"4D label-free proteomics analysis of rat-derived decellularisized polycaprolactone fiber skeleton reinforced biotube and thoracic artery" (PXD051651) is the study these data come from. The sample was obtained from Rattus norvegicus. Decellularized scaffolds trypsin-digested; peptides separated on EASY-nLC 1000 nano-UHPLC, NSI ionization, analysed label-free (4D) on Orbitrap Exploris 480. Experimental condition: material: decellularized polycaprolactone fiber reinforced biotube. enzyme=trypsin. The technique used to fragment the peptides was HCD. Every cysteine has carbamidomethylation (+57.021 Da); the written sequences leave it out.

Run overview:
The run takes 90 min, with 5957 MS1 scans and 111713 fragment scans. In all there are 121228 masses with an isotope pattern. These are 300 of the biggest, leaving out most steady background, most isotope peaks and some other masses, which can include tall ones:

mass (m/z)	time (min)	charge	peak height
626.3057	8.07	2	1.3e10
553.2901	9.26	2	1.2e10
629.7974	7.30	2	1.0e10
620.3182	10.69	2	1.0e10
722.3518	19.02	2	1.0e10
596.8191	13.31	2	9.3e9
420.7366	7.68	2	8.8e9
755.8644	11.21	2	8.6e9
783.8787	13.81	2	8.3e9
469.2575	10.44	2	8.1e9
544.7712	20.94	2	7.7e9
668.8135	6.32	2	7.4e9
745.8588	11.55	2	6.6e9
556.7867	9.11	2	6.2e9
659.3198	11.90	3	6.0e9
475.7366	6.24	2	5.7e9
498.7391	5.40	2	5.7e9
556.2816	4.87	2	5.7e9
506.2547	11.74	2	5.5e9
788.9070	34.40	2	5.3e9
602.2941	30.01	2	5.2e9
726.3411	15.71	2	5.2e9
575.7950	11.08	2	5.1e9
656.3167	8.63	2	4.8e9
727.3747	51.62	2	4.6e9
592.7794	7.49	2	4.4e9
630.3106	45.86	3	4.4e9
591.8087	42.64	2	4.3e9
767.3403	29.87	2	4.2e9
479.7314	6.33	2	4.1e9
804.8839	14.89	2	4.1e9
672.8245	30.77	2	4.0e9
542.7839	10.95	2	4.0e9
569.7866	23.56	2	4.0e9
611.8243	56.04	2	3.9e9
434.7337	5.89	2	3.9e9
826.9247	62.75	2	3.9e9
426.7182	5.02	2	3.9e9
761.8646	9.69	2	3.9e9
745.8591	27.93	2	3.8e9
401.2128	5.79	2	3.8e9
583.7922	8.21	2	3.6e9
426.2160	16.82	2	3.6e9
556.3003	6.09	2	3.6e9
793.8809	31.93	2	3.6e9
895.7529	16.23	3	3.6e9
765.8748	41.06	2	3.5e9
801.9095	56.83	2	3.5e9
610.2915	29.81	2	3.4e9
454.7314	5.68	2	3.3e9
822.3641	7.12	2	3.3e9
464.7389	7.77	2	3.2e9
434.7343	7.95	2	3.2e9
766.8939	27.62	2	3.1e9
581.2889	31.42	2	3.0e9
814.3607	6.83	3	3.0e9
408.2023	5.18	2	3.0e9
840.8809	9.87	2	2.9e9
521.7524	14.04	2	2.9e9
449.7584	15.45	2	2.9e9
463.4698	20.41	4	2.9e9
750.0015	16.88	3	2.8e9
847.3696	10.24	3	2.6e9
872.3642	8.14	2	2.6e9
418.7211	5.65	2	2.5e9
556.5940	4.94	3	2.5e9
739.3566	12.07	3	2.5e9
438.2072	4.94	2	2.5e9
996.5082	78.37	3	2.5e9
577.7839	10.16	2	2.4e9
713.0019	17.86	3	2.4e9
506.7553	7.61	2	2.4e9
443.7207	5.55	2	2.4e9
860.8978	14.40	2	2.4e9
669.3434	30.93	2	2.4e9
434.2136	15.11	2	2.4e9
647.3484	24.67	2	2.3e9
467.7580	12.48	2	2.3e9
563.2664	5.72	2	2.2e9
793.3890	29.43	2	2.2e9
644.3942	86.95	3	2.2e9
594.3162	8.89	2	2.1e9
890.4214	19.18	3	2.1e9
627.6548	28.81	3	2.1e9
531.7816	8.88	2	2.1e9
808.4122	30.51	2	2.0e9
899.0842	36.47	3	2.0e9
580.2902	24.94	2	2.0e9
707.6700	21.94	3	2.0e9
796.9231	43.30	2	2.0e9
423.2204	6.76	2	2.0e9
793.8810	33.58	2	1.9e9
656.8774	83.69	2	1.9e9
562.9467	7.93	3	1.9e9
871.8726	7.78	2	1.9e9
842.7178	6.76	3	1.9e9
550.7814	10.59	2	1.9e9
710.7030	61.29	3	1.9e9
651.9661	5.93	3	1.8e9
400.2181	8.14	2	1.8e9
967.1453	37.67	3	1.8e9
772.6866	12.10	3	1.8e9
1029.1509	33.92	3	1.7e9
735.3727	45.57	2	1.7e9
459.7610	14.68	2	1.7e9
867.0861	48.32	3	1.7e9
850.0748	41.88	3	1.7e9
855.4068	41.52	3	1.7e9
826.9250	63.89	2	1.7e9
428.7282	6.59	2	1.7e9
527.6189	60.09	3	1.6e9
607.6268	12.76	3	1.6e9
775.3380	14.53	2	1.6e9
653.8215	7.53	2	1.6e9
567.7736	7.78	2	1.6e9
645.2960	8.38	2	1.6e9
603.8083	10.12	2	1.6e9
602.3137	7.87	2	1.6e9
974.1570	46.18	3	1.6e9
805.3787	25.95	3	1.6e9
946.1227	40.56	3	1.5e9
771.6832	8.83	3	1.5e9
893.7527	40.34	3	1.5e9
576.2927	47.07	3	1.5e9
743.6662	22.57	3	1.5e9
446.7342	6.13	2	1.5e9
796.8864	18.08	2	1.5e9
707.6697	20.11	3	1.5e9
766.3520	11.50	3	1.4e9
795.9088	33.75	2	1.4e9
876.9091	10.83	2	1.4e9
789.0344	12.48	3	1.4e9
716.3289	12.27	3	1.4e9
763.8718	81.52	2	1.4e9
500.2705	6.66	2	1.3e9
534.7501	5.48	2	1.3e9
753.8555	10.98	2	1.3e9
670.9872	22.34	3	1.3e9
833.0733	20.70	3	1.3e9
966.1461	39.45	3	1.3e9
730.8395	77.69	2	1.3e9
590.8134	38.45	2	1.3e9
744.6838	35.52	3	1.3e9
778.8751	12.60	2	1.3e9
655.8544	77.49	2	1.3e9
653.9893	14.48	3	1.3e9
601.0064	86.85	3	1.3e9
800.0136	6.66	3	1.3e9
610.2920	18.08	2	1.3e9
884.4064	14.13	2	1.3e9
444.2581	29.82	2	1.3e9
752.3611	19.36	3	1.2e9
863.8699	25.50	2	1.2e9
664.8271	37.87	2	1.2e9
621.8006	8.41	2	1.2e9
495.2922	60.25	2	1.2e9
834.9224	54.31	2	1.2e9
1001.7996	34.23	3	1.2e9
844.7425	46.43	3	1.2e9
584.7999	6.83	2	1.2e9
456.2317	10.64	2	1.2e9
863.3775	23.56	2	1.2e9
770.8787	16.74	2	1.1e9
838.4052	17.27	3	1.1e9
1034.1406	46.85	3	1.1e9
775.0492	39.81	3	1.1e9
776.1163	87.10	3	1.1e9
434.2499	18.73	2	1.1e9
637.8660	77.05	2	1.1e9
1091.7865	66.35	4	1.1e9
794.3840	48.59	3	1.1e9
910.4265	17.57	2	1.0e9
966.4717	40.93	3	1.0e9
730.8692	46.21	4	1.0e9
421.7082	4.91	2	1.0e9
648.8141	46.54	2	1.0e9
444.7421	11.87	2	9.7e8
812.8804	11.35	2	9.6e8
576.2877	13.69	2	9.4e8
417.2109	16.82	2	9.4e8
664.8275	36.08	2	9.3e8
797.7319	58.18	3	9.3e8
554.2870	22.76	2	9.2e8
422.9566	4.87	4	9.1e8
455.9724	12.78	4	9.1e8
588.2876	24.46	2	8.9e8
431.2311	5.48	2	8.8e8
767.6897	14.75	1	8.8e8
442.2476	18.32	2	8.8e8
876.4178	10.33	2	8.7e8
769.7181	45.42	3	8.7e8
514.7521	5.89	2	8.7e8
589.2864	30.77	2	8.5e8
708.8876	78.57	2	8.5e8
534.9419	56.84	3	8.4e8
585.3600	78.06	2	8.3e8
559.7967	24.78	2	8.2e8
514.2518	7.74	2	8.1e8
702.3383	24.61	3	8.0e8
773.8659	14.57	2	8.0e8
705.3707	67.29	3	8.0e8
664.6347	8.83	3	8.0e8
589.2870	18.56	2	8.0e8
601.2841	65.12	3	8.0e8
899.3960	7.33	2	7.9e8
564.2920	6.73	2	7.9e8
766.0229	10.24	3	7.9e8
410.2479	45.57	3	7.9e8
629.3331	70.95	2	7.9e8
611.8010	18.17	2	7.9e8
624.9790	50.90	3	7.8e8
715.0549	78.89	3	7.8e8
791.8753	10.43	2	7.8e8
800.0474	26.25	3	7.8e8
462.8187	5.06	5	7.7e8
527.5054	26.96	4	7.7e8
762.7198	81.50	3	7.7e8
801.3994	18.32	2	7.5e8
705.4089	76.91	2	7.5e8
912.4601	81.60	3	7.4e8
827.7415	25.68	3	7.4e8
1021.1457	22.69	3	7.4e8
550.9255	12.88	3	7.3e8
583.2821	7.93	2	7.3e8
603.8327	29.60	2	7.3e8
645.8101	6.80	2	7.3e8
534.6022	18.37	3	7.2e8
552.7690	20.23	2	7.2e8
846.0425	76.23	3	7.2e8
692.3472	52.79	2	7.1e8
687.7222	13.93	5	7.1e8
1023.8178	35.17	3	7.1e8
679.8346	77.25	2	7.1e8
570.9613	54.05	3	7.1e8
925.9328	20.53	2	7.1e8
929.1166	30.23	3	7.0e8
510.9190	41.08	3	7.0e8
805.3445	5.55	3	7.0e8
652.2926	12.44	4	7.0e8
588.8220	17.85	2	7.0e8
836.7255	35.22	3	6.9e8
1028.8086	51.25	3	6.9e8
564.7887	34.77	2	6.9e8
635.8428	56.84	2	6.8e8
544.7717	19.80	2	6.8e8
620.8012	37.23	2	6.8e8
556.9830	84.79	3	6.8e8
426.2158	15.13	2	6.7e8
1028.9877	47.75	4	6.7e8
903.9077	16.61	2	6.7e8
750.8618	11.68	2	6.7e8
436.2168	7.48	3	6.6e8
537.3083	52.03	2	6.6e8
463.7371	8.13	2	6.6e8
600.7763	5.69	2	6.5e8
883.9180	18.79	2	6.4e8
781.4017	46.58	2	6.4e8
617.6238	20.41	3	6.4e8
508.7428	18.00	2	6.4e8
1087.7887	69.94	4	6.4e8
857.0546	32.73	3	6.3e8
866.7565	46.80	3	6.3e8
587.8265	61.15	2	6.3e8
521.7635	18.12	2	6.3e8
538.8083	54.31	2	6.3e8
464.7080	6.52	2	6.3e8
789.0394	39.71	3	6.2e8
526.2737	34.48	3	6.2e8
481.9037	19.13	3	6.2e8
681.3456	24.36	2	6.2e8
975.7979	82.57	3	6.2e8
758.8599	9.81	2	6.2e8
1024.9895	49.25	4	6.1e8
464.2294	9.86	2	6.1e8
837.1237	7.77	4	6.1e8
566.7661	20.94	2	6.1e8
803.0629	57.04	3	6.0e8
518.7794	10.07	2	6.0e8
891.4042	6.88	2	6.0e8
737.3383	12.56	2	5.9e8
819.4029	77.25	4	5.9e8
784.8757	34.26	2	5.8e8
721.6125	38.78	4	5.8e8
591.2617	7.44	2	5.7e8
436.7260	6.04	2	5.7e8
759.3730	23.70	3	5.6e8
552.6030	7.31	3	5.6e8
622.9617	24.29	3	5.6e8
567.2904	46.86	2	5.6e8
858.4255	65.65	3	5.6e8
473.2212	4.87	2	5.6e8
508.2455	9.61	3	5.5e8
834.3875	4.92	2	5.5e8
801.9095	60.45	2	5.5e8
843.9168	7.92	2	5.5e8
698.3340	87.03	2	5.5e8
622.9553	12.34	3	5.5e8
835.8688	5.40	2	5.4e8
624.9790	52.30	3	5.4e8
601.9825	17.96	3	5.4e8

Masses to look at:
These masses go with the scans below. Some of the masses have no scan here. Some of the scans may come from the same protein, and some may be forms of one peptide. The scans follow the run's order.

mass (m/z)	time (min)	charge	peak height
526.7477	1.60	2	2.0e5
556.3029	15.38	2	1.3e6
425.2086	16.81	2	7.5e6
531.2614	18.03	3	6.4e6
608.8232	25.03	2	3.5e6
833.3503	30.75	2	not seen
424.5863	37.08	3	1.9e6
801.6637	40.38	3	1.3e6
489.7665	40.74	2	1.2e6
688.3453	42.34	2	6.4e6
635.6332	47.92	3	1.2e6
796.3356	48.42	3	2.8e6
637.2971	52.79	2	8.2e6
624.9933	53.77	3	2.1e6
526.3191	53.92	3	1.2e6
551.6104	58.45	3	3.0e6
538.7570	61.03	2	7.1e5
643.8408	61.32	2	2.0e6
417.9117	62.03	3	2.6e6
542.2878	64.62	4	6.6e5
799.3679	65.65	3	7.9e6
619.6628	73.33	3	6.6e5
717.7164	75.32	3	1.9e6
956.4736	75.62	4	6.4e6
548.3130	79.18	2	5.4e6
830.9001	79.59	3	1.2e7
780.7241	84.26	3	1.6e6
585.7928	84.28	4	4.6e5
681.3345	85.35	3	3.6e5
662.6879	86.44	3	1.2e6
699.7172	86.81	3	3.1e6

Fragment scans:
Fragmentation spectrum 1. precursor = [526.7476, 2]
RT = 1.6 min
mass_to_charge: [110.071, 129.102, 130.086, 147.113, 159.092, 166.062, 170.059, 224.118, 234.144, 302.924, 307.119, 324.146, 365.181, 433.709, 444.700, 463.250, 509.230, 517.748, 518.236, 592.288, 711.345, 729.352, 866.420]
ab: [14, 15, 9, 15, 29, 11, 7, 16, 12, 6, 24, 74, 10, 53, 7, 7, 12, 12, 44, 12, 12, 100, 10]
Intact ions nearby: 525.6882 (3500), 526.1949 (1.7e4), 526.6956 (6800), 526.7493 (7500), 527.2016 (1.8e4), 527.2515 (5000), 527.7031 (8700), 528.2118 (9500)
Possible peptides:
- WHHEQTSK [99%]
From: Platelet endothelial cell adhesion molecule (Pecam1, Q3SWT0)
Peak identities:
110.071  Imm-H
129.102  y1-H2O
130.086  y1-NH3
147.113  y1
159.092  Imm-W
234.144  y2
324.146  b2
365.181  y6++
433.709  y7++
463.250  y4
517.748  p-H2O++
518.236  p-NH3++
592.288  y5
711.345  y6-H2O
729.352  y6
866.420  y7

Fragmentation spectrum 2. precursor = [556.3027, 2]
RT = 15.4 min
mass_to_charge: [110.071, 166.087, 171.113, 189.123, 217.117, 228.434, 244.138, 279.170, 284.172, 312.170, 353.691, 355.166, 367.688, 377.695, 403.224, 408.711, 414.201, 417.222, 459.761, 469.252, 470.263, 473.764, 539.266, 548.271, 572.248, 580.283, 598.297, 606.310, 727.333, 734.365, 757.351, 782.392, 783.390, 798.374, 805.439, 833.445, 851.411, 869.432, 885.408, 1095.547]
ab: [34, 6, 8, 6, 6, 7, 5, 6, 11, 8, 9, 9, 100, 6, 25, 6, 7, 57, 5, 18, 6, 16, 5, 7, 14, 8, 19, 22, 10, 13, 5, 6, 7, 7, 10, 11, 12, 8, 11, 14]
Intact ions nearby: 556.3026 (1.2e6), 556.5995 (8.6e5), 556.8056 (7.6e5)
Possible peptides:
- SRPQHQVLF [99%]
From: Platelet endothelial cell adhesion molecule (Pecam1, Q3SWT0)
Peak identities:
110.071  Imm-H
166.087  y1
244.138  b2
279.170  y2
367.688  b6++
377.695  y6-NH3++
408.711  b7-NH3++
417.222  b7++
469.252  b4
473.764  b8++
606.310  b5
734.365  b6
805.439  a7
833.445  b7

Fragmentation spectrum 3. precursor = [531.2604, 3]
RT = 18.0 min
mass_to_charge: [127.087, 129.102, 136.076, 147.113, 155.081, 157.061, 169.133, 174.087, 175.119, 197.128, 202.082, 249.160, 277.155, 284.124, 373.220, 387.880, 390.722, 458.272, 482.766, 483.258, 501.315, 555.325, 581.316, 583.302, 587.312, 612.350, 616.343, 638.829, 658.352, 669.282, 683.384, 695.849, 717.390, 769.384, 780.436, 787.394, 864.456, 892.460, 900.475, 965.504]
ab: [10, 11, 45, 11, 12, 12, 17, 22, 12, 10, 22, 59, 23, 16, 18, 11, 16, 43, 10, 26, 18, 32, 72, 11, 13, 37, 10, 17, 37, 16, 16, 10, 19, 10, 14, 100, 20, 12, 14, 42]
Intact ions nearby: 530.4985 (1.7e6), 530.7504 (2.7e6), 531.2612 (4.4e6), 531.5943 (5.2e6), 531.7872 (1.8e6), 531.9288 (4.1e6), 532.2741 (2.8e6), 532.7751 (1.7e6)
Possible peptides:
- NSNDPVTFTDKPTR [99%]
From: Platelet endothelial cell adhesion molecule (Pecam1, Q3SWT0)
Peak identities:
174.087  a2
175.119  y1
202.082  b2
373.220  y3
483.258  y8++
501.315  y4
581.316  y10++
616.343  y5
638.829  y11++
695.849  y12++
717.390  y6
864.456  y7
965.504  y8

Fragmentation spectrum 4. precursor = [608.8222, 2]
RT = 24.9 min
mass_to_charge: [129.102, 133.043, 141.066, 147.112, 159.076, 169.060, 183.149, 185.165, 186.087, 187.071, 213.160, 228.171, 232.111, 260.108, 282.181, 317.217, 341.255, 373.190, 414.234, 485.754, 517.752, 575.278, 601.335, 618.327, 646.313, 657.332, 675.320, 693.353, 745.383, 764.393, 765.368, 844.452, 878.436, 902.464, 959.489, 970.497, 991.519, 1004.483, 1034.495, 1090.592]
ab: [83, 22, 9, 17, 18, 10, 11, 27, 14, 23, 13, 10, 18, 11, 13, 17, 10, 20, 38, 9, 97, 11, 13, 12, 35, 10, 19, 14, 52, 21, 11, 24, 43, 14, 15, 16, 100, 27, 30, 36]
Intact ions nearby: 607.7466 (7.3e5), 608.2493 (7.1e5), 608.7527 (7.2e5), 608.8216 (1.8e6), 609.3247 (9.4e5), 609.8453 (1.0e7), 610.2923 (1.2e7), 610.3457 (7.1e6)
Possible peptides:
- VLCVVAANDAGK [99%]
From: RCG47983, isoform CRA_a (Lrrn4cl, A6HZV8)
Peak identities:
129.102  y1-H2O
133.043  Imm-C(cam)
147.112  y1
185.165  a2
213.160  b2
373.190  b3
575.278  y6
646.313  y7
745.383  y8
844.452  y9
1004.483  y10

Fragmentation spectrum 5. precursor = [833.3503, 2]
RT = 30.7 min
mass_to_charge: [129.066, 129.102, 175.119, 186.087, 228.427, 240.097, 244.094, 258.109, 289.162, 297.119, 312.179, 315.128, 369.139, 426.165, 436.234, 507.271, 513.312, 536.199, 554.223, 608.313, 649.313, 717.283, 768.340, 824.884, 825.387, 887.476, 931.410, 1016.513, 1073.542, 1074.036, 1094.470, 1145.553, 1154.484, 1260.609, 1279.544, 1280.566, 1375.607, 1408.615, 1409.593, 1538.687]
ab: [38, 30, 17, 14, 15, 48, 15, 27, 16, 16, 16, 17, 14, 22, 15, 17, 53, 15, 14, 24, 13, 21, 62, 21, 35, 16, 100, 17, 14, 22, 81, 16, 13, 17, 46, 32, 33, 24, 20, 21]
Possible peptides:
- EQEGQYYCTAFNR [99%]
From: Platelet endothelial cell adhesion molecule (Pecam1, Q3SWT0)
Peak identities:
175.119  y1
186.087  int(GQ)
240.097  b2-H2O
258.109  b2
289.162  y2
297.119  int(QEG-H2O)
315.128  int(QEG)
369.139  b3-H2O
426.165  b4-H2O
436.234  y3
507.271  y4
554.223  b5-H2O
608.313  y5
717.283  b6-H2O
768.340  y6
931.410  y7
1094.470  y8
1279.544  y10
1408.615  y11

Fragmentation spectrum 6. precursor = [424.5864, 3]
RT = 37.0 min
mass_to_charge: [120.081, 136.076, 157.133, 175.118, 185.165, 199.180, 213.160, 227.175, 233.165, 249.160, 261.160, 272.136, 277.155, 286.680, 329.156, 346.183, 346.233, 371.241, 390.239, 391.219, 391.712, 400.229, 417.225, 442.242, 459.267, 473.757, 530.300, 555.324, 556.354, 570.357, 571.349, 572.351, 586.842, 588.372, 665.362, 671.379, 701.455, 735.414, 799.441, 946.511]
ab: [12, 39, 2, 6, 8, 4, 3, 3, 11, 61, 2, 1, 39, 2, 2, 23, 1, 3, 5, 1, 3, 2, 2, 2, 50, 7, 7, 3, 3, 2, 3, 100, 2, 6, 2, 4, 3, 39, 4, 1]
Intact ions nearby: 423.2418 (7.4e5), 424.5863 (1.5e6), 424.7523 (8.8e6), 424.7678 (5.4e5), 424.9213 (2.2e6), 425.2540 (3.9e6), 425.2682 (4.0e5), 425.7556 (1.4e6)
Possible peptides:
- VLLFQN(+0.98)GKPVR [90%]
From: Low affinity immunoglobulin gamma Fc region receptor III (Fcgr3, P27645) (or a close relative)
Peak identities:
120.081  Imm-F
175.118  y1
185.165  a2
213.160  b2
371.241  y3
391.712  y7-NH3++
400.229  y7++
473.757  y8++
530.300  y9++
556.354  y5
586.842  y10++
671.379  y6
799.441  y7
946.511  y8

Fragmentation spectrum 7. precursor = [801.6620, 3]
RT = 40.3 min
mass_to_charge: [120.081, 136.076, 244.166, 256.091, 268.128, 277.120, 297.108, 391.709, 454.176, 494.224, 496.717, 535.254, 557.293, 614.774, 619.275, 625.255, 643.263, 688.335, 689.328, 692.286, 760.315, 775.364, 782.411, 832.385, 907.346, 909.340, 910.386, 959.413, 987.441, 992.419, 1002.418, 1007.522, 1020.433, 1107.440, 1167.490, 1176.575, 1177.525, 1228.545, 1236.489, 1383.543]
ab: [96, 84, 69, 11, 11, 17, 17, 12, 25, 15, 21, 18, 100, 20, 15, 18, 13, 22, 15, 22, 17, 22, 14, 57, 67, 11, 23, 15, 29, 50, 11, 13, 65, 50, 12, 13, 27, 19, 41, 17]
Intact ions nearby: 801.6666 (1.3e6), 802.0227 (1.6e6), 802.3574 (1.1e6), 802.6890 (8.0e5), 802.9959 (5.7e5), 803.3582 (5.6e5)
Possible peptides:
- DSAQKDDM(+15.99)IFEDCGSMPSEPK [99%]
From: Sodium/potassium-transporting ATPase subunit beta-1 (Atp1b1, P07340)
Peak identities:
120.081  Imm-F
244.166  y2
256.091  b3-H2O
277.120  int(FE)
454.176  b8++
496.717  y9++
557.293  y5
688.335  y6
692.286  y12++
760.315  b7
775.364  y7
832.385  y8
907.346  b8
992.419  y9
1002.418  b9-H2O
1020.433  b9
1107.440  y10
1167.490  b10
1236.489  y11
1383.543  y12

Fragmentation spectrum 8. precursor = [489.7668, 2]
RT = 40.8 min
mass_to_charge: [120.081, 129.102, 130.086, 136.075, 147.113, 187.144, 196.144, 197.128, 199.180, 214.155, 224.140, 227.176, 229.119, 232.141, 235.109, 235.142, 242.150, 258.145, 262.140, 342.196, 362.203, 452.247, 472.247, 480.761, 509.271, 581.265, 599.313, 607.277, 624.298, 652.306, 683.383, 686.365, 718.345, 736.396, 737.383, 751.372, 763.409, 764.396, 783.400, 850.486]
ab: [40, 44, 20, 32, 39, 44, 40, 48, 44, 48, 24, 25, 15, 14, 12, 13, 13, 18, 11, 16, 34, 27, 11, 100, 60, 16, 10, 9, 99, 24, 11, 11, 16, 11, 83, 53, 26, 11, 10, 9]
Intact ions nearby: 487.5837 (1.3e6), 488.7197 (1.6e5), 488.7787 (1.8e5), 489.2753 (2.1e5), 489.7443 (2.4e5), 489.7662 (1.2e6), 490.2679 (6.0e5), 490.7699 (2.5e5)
Possible peptides:
- QLLDFSQK [95%]
From: Exportin-1 (Xpo1, Q80U96)
Peak identities:
120.081  Imm-F
129.102  y1-H2O
130.086  y1-NH3
147.113  y1
199.180  int(LL-CO)
214.155  a2
224.140  b2-H2O
227.176  int(LL)
229.119  int(LD)
235.109  int(FS)
242.150  b2
258.145  y2-NH3
362.203  y3
452.247  b4-H2O
480.761  p-H2O++
509.271  y4
599.313  b5-H2O
607.277  y5-NH3
624.298  y5
737.383  y6

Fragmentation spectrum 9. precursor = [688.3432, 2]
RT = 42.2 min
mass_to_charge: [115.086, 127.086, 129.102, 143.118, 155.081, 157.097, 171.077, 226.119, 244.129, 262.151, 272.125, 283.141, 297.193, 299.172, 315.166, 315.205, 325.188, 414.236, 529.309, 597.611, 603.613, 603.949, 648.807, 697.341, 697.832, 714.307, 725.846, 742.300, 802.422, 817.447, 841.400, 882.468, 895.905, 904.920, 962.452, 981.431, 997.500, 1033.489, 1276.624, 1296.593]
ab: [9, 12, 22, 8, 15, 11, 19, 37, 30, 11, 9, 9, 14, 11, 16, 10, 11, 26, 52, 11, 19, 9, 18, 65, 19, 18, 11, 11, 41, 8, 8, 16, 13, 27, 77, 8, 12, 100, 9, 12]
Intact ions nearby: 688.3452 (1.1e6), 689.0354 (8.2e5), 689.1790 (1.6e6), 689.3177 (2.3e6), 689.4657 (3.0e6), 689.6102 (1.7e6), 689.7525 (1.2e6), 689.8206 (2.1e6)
Possible peptides:
- VGSVACLCPGLSR [99%]
From: RCG47983, isoform CRA_a (Lrrn4cl, A6HZV8)
Peak identities:
127.086  int(PG-CO)
129.102  a2
155.081  int(PG)
157.097  b2
226.119  b3-H2O
244.129  b3
262.151  y2
315.166  int(GSVA)
325.188  b4-H2O
414.236  b5
529.309  y5
802.422  y7
962.452  y8
1033.489  y9
1276.624  y12

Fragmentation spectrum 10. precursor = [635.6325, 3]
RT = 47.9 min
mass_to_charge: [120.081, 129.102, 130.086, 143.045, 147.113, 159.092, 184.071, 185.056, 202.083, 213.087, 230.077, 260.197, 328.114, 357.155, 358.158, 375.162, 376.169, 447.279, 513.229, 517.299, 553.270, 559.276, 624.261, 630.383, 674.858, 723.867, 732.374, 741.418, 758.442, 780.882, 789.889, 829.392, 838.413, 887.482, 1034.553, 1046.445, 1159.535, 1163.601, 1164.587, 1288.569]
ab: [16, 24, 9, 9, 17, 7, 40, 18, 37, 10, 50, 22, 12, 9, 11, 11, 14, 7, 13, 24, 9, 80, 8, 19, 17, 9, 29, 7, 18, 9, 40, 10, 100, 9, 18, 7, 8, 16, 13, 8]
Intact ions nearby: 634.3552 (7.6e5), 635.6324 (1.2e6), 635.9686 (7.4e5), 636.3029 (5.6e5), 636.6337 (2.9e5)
Possible peptides:
- NDPDDGKEFEQIEQLK [99%]
From: Embigin (Emb, O88775)
Peak identities:
120.081  Imm-F
129.102  y1-H2O
130.086  y1-NH3
147.113  y1
202.083  a2
213.087  int(DP)
230.077  b2
260.197  y2
328.114  int(DPD)
513.229  int(PDDGK)
517.299  y4
559.276  y14+++
630.383  y5
674.858  y11++
723.867  y12-NH3++
732.374  y12++
741.418  y6-NH3
758.442  y6
780.882  y13-H2O++
789.889  y13++
838.413  y14++
887.482  y7
1034.553  y8
1163.601  y9

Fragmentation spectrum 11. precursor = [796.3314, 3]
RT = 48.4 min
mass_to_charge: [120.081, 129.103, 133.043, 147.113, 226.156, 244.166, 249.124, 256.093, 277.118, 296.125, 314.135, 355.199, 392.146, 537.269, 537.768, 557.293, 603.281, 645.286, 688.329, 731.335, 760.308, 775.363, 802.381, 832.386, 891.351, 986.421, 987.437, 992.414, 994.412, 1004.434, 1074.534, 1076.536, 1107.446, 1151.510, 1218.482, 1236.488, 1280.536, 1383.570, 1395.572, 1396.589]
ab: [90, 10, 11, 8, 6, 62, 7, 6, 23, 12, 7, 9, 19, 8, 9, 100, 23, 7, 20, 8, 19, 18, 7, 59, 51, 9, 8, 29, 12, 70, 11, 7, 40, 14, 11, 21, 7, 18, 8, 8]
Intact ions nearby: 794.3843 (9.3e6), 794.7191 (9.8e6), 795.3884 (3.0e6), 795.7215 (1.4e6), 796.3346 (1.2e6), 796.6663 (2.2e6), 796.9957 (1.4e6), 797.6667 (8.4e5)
Against scan 7, the neutral mass is about 15.99 Da lighter. Recurring here: that scan's y5, y6, y7, y8, y9, y10, y11 and y12. Moved by the same mass: that scan's b8 to 891.351, b9 to 1004.434, b10 to 1151.510.
Possible peptides:
- DSAQKDDMIFEDCGSMPSEPK [99%]
From: Sodium/potassium-transporting ATPase subunit beta-1 (Atp1b1, P07340)
Peak identities:
120.081  Imm-F
129.103  y1-H2O
133.043  Imm-C(cam)
147.113  y1
226.156  y2-H2O
244.166  y2
249.124  int(FE-CO)
256.093  b3-H2O
277.118  int(FE)
314.135  b6-H2O++
355.199  y3-H2O
392.146  int(FED)
557.293  y5
645.286  b6
688.329  y6
760.308  b7
775.363  y7
832.386  y8
891.351  b8
986.421  b9-H2O
992.414  y9
1004.434  b9
1107.446  y10
1151.510  b10
1218.482  y11-H2O
1236.488  y11
1280.536  b11
1383.570  y12
1395.572  b12

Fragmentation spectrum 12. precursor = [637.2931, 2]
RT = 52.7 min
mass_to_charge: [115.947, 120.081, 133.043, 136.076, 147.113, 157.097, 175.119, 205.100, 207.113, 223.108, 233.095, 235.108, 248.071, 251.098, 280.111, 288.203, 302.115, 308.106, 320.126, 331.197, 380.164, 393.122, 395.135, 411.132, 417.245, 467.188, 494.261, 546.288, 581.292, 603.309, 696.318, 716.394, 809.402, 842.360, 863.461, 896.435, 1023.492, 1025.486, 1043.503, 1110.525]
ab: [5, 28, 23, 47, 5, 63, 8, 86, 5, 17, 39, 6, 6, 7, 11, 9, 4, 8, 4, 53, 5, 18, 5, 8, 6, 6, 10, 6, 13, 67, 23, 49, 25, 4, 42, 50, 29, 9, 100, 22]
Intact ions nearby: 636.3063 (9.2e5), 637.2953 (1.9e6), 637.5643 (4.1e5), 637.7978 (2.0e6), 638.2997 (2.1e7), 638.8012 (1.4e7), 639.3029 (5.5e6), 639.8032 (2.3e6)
Possible peptides:
- YSCFLGEELR [90%]
From: Embigin (Emb, O88775)
Peak identities:
120.081  Imm-F
133.043  Imm-C(cam)
136.076  Imm-Y
175.119  y1
223.108  a2
248.071  int(SC)
280.111  int(CF-CO)
288.203  y2
308.106  int(CF)
393.122  b3-H2O
395.135  int(SCF)
411.132  b3
417.245  y3
546.288  y4
603.309  y5
716.394  y6
863.461  y7
1023.492  y8
1110.525  y9

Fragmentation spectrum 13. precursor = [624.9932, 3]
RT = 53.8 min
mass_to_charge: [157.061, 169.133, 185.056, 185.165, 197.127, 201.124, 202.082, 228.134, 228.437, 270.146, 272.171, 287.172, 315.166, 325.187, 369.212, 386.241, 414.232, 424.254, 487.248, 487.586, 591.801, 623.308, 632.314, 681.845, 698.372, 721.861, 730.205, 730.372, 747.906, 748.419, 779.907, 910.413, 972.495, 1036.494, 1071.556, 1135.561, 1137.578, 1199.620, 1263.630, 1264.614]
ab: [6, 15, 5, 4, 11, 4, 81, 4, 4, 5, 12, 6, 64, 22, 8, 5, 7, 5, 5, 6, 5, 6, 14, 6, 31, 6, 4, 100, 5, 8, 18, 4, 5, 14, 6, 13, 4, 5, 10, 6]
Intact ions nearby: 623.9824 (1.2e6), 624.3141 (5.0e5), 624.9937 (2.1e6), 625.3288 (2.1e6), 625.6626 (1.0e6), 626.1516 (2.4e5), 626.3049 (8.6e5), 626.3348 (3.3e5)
Possible peptides:
- SNLVPVQVCEM(+15.99)LSKPR [99%]
From: Platelet endothelial cell adhesion molecule (Pecam1, Q3SWT0)
Peak identities:
169.133  int(VP-CO)
185.056  b2-NH3
197.127  int(VP)
201.124  int(LS)
202.082  b2
228.134  int(NL)
272.171  y2
287.172  a3
315.166  b3
325.187  int(PVQ)
386.241  a4
414.232  b4
424.254  int(NLVP)
623.308  y10-H2O++
632.314  y10++
681.845  y11++
698.372  y12-CH4SO++
721.861  y12-NH3++
730.372  y12++
747.906  y13-CH4SO++
779.907  y13++
972.495  y8-CH4SO
1036.494  y8
1071.556  y9-CH4SO
1135.561  y9
1199.620  y10-CH4SO

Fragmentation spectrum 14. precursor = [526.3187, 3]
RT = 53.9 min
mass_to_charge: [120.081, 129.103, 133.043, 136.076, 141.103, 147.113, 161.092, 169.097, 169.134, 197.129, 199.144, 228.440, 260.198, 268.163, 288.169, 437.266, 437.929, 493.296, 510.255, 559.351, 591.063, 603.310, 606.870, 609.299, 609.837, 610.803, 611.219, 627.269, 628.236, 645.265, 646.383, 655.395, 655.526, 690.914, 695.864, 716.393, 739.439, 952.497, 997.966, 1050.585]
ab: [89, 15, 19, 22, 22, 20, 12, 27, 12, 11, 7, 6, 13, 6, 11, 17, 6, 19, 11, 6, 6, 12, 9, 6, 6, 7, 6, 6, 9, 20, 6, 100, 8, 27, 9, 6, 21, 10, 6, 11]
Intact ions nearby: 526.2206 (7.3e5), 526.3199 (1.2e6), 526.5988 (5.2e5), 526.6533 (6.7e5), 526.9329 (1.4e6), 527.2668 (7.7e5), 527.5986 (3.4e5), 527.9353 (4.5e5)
Possible peptides:
- VPAPTVVRPSALELK [90%]
From: Formin-like 1 (Fmnl1, A0A8I5ZYX6)
Peak identities:
129.103  y1-H2O
147.113  y1
169.134  a2
197.129  b2
260.198  y2
268.163  b3
437.266  y12+++
493.296  y14+++
606.870  y11++
655.395  y12++
690.914  y13++
739.439  y14++

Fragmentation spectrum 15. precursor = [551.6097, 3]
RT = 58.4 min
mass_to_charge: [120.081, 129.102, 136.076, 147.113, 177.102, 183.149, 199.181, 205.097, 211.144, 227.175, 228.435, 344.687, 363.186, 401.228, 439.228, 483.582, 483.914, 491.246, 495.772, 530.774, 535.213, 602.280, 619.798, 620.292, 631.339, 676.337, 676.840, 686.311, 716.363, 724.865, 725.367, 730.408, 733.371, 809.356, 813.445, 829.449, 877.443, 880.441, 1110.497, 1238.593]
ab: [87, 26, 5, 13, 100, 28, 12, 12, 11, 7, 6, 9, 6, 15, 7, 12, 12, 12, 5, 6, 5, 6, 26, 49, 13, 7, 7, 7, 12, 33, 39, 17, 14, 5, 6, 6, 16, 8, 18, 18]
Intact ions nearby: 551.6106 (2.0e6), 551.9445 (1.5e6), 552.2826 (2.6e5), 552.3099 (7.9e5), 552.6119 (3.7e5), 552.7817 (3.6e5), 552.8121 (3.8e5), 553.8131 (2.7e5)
Possible peptides:
- GFPIKDDFLEQSEK [99%]
From: Serpin family F member 2 (Serpinf2, A0A8I6AQI7)
Peak identities:
120.081  Imm-F
129.102  y1-H2O
147.113  y1
177.102  a2
183.149  int(PI-CO)
205.097  b2
211.144  int(PI)
363.186  y3
483.582  y12+++
483.914  y12+++ isotope
491.246  y4
602.280  y5-H2O
619.798  y10++
620.292  y5
676.337  y11++
676.840  y11++ isotope
716.363  y12-NH3++
724.865  y12++
725.367  y12++ isotope
733.371  y6
880.441  y7
1110.497  y9
1238.593  y10

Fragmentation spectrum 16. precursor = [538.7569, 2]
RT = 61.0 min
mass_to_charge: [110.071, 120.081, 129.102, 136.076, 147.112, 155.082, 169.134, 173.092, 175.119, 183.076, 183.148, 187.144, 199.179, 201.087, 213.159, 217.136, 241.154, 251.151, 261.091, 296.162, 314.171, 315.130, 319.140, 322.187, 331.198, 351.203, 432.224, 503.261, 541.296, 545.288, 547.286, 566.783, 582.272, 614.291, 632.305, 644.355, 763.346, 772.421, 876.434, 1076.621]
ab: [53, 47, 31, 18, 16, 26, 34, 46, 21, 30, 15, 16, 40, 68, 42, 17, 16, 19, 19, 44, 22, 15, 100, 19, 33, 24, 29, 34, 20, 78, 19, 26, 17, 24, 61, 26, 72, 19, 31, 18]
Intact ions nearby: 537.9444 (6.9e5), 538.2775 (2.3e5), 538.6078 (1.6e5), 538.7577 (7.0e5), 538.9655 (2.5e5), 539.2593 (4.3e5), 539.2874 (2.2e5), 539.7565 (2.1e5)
Possible peptides:
- EALMEALHY [99%]
From: Exportin-1 (Xpo1, Q80U96)
Peak identities:
110.071  Imm-H
136.076  Imm-Y
173.092  a2
183.076  b2-H2O
201.087  b2
251.151  int(LH)
261.091  int(ME)
296.162  b3-H2O
314.171  b3
319.140  y2
322.187  int(ALH)
432.224  y3
503.261  y4
614.291  y5-H2O
632.305  y5
763.346  y6
876.434  y7

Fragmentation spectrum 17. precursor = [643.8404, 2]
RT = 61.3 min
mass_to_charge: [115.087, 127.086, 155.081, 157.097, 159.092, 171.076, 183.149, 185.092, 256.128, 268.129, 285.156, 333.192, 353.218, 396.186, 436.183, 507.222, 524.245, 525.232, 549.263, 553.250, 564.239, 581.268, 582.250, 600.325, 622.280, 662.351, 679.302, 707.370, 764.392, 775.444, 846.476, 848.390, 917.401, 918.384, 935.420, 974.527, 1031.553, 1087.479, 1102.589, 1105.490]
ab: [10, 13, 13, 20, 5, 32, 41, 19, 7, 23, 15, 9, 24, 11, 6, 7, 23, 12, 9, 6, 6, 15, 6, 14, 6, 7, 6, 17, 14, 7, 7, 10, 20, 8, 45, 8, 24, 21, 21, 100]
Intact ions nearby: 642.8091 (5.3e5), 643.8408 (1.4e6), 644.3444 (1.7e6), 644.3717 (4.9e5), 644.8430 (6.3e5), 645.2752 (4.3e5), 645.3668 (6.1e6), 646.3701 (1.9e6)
Possible peptides:
- SPAGGAALLSEWK [99%]
From: Sphingomyelin phosphodiesterase 3 (Smpd3, O35049)
Peak identities:
157.097  a2
159.092  Imm-W
185.092  b2
256.128  b3
333.192  y2
549.263  y4
600.325  y12++
662.351  y5
775.444  y6
846.476  y7
974.527  y9
1031.553  y10
1102.589  y11

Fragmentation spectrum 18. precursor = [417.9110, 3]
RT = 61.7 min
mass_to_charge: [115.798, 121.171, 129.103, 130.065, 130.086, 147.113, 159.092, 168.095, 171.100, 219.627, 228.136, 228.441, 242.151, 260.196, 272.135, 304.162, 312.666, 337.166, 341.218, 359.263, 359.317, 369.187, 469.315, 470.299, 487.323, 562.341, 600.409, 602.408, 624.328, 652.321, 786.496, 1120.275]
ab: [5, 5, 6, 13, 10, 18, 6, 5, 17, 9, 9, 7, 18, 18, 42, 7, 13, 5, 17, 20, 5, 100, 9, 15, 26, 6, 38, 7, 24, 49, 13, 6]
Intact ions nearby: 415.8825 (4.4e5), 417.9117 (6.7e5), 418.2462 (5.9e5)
Possible peptides:
- RDPPWIQVLK [99%]
From: Low affinity immunoglobulin gamma Fc region receptor III (Fcgr3, P27645)
Peak identities:
129.103  y1-H2O
130.086  y1-NH3
147.113  y1
159.092  Imm-W
228.136  int(QV)
242.151  int(IQ)
260.196  y2
272.135  b2
341.218  int(IQV)
359.263  y3
369.187  b3
469.315  y4-H2O
470.299  y4-NH3
487.323  y4
600.409  y5
624.328  a5
652.321  b5

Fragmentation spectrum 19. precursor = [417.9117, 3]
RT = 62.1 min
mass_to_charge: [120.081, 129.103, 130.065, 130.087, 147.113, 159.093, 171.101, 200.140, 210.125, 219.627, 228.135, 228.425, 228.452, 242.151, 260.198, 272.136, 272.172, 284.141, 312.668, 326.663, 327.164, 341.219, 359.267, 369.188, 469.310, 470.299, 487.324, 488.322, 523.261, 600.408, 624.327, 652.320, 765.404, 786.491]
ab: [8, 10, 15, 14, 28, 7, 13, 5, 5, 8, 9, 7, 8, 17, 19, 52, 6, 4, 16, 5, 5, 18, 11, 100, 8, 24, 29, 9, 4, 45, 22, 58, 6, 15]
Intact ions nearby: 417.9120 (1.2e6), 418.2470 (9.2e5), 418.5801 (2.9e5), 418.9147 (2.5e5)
Same precursor as scan 18 and at about the same time. The peaks in common include that scan's b2, b3, b5, y1, y2, y3, y4 and y5.
Possible peptides:
- RDPPWIQVLK [99%]
From: Low affinity immunoglobulin gamma Fc region receptor III (Fcgr3, P27645)
Peak identities:
129.103  y1-H2O
130.087  y1-NH3
147.113  y1
159.093  Imm-W
200.140  int(QV-CO)
228.135  int(QV)
242.151  int(IQ)
260.198  y2
272.136  b2
284.141  int(PW)
326.663  b5++
341.219  int(IQV)
359.267  y3
369.188  b3
470.299  y4-NH3
487.324  y4
600.408  y5
624.327  a5
652.320  b5
765.404  b6
786.491  y6

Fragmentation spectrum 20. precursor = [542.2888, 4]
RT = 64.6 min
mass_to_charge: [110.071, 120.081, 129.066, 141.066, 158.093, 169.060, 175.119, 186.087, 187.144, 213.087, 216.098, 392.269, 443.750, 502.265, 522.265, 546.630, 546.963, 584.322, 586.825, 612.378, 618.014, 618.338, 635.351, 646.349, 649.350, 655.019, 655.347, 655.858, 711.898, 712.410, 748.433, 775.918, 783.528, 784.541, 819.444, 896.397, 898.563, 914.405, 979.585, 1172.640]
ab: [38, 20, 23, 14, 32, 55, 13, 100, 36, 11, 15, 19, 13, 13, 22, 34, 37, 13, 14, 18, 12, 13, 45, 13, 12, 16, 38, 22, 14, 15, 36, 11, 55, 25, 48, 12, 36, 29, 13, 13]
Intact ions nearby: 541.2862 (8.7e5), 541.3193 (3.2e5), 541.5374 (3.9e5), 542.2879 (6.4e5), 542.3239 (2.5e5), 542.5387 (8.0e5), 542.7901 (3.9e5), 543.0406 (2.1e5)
Possible peptides:
- GQETISQLHSTVHLIEFAR [99%]
From: Perilipin (Plin2, A0A8I6AJ35)
Peak identities:
110.071  Imm-H
120.081  Imm-F
158.093  a2
169.060  b2-NH3
175.119  y1
186.087  b2
216.098  int(SQ)
522.265  y4
546.630  y14+++
546.963  y14+++ isotope
584.322  y15+++
586.825  y10++
618.014  y16+++
635.351  y5
646.349  y11-H2O++
655.347  y11++
711.898  y12++
748.433  y6
775.918  y13++
819.444  y14++
1172.640  y10

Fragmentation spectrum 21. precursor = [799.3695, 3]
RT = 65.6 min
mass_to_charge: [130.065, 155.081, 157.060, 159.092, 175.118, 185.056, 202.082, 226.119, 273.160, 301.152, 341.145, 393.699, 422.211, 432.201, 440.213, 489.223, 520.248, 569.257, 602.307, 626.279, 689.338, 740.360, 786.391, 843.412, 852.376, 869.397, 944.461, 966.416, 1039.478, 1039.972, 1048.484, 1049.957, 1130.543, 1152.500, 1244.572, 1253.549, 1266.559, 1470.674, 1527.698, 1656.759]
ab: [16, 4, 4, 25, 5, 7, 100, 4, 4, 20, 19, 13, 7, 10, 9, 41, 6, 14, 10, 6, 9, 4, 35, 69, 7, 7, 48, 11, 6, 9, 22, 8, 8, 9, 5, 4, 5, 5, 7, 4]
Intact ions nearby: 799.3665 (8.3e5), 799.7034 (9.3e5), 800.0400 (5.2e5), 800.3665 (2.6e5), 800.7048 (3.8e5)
Possible peptides:
- SNVPGADVEGPENWTGPSLGPCR [99%]
From: RCG47983, isoform CRA_a (Lrrn4cl, A6HZV8)
Peak identities:
155.081  int(PG)
159.092  Imm-W
175.118  y1
185.056  b2-NH3
202.082  b2
226.119  int(PGA)
301.152  b3
341.145  int(PEN)
393.699  y7++
422.211  y8++
432.201  y3
440.213  int(PGADV)
489.223  y4
569.257  int(PGADVE)
602.307  y5
689.338  y6
740.360  b8
786.391  y7
843.412  y8
852.376  b9-NH3
869.397  b9
944.461  y9
1039.478  y20-H2O++
1039.972  y20-NH3++
1048.484  y20++
1130.543  y10
1244.572  y11
1266.559  b13
1470.674  y13
1527.698  y14
1656.759  y15

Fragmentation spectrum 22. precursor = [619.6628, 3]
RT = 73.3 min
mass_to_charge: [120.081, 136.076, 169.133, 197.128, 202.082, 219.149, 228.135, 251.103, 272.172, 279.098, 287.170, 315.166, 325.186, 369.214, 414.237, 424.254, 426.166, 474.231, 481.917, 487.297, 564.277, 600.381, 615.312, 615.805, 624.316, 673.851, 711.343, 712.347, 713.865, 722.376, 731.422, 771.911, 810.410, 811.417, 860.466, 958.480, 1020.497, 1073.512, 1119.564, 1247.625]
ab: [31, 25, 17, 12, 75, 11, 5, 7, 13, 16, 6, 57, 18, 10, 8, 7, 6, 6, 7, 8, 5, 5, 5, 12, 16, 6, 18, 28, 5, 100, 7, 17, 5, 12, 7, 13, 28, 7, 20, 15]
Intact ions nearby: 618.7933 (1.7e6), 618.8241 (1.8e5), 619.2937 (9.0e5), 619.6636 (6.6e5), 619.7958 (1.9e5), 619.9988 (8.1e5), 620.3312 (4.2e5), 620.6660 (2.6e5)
Against scan 13, this peptide measures about 15.99 Da lighter. Shared peaks include scan 13's b2, b3, b4 and y2. Moved by the same mass, divided by the ion's charge: scan 13's y8 to 1020.497, y9 to 1119.564, y10++ to 624.316, y11++ to 673.851, y12++ to 722.376.
Possible peptides:
- SNLVPVQVCEMLSKPR [99%]
From: Platelet endothelial cell adhesion molecule (Pecam1, Q3SWT0)
Peak identities:
169.133  int(VP-CO)
197.128  int(VP)
202.082  b2
228.135  int(NL)
272.172  y2
287.170  a3
315.166  b3
325.186  int(PVQ)
414.237  b4
424.254  int(NLVP)
487.297  y4
600.381  y5
615.312  y10-H2O++
615.805  y10-NH3++
624.316  y10++
673.851  y11++
713.865  y12-NH3++
722.376  y12++
731.422  y6
771.911  y13++
860.466  y7
1020.497  y8
1119.564  y9
1247.625  y10

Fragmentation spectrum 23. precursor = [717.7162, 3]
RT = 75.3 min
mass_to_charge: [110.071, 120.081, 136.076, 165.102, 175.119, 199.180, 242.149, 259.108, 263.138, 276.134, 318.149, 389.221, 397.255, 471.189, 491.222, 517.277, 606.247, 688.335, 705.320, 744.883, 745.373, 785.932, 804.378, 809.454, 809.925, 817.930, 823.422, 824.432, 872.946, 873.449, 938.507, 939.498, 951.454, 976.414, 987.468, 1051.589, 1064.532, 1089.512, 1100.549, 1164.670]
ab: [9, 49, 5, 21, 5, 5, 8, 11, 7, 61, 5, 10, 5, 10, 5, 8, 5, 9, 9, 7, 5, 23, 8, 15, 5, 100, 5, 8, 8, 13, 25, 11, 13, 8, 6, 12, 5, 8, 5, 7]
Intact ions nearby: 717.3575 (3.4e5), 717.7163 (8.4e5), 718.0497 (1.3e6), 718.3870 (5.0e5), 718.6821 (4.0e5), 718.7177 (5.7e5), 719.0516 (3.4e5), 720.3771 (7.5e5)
Possible peptides:
- FQIQPPEM(+15.99)IIEGNQLHIK [90%]
From: Platelet endothelial cell adhesion molecule (Pecam1, Q3SWT0)
Peak identities:
110.071  Imm-H
120.081  Imm-F
242.149  int(QI)
259.108  b2-NH3
276.134  b2
389.221  b3
397.255  y3
471.189  int(PPEM(+15.99))
517.277  b4
785.932  y14-CH4SO++
809.454  y7
817.930  y14++
872.946  y15-H2O++
873.449  y15-NH3++
938.507  y8
987.468  b8
1051.589  y9
1100.549  b9
1164.670  y10

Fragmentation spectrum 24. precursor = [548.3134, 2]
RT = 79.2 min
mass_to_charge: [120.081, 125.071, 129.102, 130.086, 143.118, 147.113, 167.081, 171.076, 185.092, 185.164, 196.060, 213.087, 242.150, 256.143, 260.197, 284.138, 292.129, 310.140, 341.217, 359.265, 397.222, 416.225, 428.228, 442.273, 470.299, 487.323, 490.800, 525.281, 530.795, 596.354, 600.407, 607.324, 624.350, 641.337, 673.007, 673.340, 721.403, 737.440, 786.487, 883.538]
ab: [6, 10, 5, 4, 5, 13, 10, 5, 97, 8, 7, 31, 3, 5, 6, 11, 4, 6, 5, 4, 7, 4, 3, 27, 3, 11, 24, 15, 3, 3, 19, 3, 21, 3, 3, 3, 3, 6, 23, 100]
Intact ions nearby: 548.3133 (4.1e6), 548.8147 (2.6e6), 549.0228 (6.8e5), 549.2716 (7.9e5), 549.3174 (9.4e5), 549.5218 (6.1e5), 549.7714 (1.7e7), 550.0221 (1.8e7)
Compared with scan 18, this peptide measures about 156.10 Da lighter. Recurring here: that scan's y1, y2, y3, y4 and y5. Shifted by that mass: scan 18's b3 to 213.087 (b2 here).
Possible peptides:
- DPPWIQVLK [99%]
From: Low affinity immunoglobulin gamma Fc region receptor III (Fcgr3, P27645)
Peak identities:
129.102  y1-H2O
130.086  y1-NH3
147.113  y1
185.092  a2
213.087  b2
242.150  int(IQ)
256.143  int(PW-CO)
260.197  y2
284.138  int(PW)
292.129  b3-H2O
310.140  b3
341.217  int(IQV)
359.265  y3
397.222  int(PWI)
428.228  int(WIQ)
442.273  y7++
470.299  y4-NH3
487.323  y4
490.800  y8++
525.281  int(PWIQ)
600.407  y5
624.350  int(PWIQV)
721.403  int(PPWIQV)
786.487  y6
883.538  y7

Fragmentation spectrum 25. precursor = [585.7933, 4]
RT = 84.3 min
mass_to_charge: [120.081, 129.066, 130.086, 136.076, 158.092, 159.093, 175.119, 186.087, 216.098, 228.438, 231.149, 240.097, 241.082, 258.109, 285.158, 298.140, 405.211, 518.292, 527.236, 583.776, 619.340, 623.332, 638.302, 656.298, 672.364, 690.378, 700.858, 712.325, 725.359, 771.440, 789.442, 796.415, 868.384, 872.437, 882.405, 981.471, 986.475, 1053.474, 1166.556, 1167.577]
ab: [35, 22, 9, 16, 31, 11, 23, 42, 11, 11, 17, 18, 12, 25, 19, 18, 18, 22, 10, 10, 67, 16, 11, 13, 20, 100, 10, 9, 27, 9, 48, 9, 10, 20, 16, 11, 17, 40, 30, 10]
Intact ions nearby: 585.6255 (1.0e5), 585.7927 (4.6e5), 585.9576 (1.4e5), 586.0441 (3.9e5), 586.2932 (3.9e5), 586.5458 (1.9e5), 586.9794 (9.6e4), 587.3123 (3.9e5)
Possible peptides:
- NAVLEHMEELQEQVATLTER [99%]
From: Formin-like 1 (Fmnl1, A0A8I5ZYX6)
Peak identities:
158.092  a2
175.119  y1
186.087  b2
240.097  int(QE-H2O)
258.109  int(QE)
285.158  b3
405.211  y3
518.292  y4
527.236  b9++
583.776  b10++
619.340  y5
672.364  y6-H2O
690.378  y6
712.325  b12++
771.440  y7-H2O
789.442  y7
1053.474  b9
1166.556  b10

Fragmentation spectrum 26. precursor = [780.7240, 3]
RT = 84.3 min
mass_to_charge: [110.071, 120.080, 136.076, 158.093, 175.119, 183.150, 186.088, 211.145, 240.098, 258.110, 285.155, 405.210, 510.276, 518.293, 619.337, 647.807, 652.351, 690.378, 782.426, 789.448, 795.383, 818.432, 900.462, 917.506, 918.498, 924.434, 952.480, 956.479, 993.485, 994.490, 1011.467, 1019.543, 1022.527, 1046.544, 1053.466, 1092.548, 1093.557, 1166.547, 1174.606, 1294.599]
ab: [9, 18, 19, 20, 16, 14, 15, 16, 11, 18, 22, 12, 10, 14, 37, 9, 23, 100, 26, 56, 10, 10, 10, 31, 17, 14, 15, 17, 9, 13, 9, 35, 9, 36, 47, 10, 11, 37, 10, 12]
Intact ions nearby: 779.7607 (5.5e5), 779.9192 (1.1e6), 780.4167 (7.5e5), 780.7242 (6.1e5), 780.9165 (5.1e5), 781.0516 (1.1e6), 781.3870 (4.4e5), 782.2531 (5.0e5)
The same neutral mass as scan 25, at another charge and at about the same time. Recurring here: that scan's b9, b10, y1, y3, y4, y5, y6 and y7.
Possible peptides:
- NAVLEHMEELQEQVATLTER [99%]
From: Formin-like 1 (Fmnl1, A0A8I5ZYX6)
Peak identities:
110.071  Imm-H
158.093  a2
175.119  y1
186.088  b2
240.098  int(QE-H2O)
258.110  int(QE)
285.155  b3
405.210  y3
518.293  y4
619.337  y5
647.807  b11++
690.378  y6
789.448  y7
795.383  b7
917.506  y8
924.434  b8
1046.544  y9
1053.466  b9
1166.547  b10
1174.606  y10
1294.599  b11

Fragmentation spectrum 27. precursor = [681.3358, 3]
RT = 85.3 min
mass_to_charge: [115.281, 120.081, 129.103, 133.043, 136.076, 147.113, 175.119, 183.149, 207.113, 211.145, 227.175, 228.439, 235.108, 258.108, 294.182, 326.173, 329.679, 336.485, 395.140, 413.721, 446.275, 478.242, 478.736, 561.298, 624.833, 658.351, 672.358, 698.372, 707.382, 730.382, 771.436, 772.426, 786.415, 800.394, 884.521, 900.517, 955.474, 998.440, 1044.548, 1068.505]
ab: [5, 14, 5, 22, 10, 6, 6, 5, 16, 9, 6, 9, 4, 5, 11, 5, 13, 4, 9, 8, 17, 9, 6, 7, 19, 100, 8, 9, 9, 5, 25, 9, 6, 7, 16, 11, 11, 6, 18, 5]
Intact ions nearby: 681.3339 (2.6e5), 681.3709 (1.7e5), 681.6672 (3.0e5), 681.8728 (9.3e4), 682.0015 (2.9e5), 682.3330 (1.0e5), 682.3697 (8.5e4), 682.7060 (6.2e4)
Possible peptides:
- SFCFATANVCLLPDSLAR [99%]
From: Sphingomyelin phosphodiesterase 3 (Smpd3, O35049)
Peak identities:
120.081  Imm-F
133.043  Imm-C(cam)
175.119  y1
183.149  int(LP-CO)
207.113  a2
211.145  int(LP)
227.175  int(LL)
235.108  b2
326.173  int(LPD)
329.679  y6++
395.140  b3
446.275  y4
561.298  y5
658.351  y6
771.436  y7
884.521  y8
998.440  b9
1044.548  y9

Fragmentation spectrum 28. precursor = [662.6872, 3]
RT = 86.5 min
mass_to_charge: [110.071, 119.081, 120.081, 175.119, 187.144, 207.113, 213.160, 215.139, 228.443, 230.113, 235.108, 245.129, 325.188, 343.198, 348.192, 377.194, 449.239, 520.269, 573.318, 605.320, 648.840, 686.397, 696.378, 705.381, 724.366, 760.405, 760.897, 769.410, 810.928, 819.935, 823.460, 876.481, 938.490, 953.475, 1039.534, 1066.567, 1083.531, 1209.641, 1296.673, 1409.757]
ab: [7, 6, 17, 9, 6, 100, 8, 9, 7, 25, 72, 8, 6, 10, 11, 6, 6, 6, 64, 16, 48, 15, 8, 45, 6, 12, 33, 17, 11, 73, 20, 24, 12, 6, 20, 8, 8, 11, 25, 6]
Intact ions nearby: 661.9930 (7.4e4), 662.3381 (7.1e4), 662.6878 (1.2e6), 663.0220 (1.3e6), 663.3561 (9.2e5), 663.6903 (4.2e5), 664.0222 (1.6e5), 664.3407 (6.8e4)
Possible peptides:
- SFITQLSGLTDHLPVAMR [99%]
From: Sphingomyelin phosphodiesterase 3 (Smpd3, O35049)
Peak identities:
110.071  Imm-H
120.081  Imm-F
175.119  y1
187.144  int(IT-CO)
207.113  a2
215.139  int(IT)
230.113  int(TQ)
235.108  b2
325.188  int(ITQ-H2O)
343.198  int(ITQ)
348.192  b3
377.194  y3
449.239  b4
520.269  y9++
573.318  y5
605.320  y11++
648.840  y12++
686.397  y6
696.378  y13-H2O++
705.381  y13++
760.405  y14-H2O++
760.897  y14-NH3++
769.410  y14++
810.928  y15-H2O++
819.935  y15++
823.460  y7
876.481  y16++
938.490  y8
1039.534  y9
1209.641  y11
1296.673  y12
1409.757  y13

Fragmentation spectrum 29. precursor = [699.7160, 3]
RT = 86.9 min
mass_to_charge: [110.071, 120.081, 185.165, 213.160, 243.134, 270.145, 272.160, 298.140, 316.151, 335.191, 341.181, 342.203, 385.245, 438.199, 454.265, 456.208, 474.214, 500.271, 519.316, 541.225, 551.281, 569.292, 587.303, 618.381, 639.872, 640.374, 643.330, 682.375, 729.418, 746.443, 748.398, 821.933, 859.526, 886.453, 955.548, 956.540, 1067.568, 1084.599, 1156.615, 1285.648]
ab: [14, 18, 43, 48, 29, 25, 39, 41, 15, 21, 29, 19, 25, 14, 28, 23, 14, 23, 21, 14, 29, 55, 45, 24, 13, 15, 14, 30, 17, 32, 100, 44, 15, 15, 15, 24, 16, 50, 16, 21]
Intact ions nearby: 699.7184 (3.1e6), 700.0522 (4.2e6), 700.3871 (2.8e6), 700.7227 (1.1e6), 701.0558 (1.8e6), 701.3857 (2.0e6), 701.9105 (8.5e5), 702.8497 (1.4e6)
Possible peptides:
- VLIEFPIEEQDHLLVFR [90%]
From: Platelet endothelial cell adhesion molecule (Pecam1, Q3SWT0)
Peak identities:
110.071  Imm-H
120.081  Imm-F
185.165  a2
213.160  b2
643.330  y10++
748.398  y12++
821.933  y13++
886.453  y14++
1156.615  y9
1285.648  y10

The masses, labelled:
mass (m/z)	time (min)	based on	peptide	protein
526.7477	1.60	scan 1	WHHEQTSK	Pecam1
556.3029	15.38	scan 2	SRPQHQVLF	Pecam1
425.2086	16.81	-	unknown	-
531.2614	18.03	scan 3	NSNDPVTFTDKPTR	Pecam1
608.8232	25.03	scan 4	VLCVVAANDAGK	Lrrn4cl
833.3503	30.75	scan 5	EQEGQYYCTAFNR	Pecam1
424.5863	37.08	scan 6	VLLFQN(+0.98)GKPVR	Fcgr3 (or a close relative)
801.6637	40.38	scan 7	DSAQKDDM(+15.99)IFEDCGSMPSEPK	Atp1b1
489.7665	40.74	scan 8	QLLDFSQK	Xpo1
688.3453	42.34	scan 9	VGSVACLCPGLSR	Lrrn4cl
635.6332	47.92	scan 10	NDPDDGKEFEQIEQLK	Emb
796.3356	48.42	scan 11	DSAQKDDMIFEDCGSMPSEPK	Atp1b1
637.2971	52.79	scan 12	YSCFLGEELR	Emb
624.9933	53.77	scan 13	SNLVPVQVCEM(+15.99)LSKPR	Pecam1
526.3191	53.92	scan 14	VPAPTVVRPSALELK	Fmnl1
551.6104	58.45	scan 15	GFPIKDDFLEQSEK	Serpinf2
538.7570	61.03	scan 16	EALMEALHY	Xpo1
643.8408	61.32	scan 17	SPAGGAALLSEWK	Smpd3
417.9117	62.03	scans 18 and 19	RDPPWIQVLK	Fcgr3
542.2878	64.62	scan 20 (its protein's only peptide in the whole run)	GQETISQLHSTVHLIEFAR	Plin2 (rests on one peptide)
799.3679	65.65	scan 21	SNVPGADVEGPENWTGPSLGPCR	Lrrn4cl
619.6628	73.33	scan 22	SNLVPVQVCEMLSKPR	Pecam1
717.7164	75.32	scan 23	FQIQPPEM(+15.99)IIEGNQLHIK	Pecam1
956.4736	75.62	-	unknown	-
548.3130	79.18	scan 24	DPPWIQVLK	Fcgr3
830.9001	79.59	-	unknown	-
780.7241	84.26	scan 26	NAVLEHMEELQEQVATLTER	Fmnl1
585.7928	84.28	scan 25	NAVLEHMEELQEQVATLTER	Fmnl1
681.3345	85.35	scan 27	SFCFATANVCLLPDSLAR	Smpd3
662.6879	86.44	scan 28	SFITQLSGLTDHLPVAMR	Smpd3
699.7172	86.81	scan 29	VLIEFPIEEQDHLLVFR	Pecam1

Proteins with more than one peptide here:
- Scans 1, 2, 3, 5, 13, 22, 23 and 29: 7 peptides of Platelet endothelial cell adhesion molecule (Pecam1, Q3SWT0). These scans cover residues 57-65, 178-194, 227-244, 386-401, 446-459 and 546-566 of its 678 residues.
- Scans 4, 9 and 21: 3 peptides of RCG47983, isoform CRA_a (Lrrn4cl, A6HZV8). These scans cover residues 66-78 and 150-184 of its 242 residues.
- Scans 6, 18, 19 and 24: 3 peptides of Low affinity immunoglobulin gamma Fc region receptor III (Fcgr3, P27645). These scans cover residues 45-54 and 154-164 of its 267 residues. 1 of the peptides could also come from a close relative.
- Scans 8 and 16: 2 peptides of Exportin-1 (Xpo1, Q80U96). These scans cover residues 15-22 and 345-353 of its 1071 residues.
- Scans 10 and 12: 2 peptides of Embigin (Emb, O88775). These scans cover residues 142-151 and 291-306 of its 328 residues.
- Scans 14, 25 and 26: 2 peptides of Formin-like 1 (Fmnl1, A0A8I5ZYX6). These scans cover residues 400-419 and 470-484 of its 1097 residues.
- Scans 17, 27 and 28: 3 peptides of Sphingomyelin phosphodiesterase 3 (Smpd3, O35049). These scans cover residues 104-116, 123-140 and 628-645 of its 655 residues.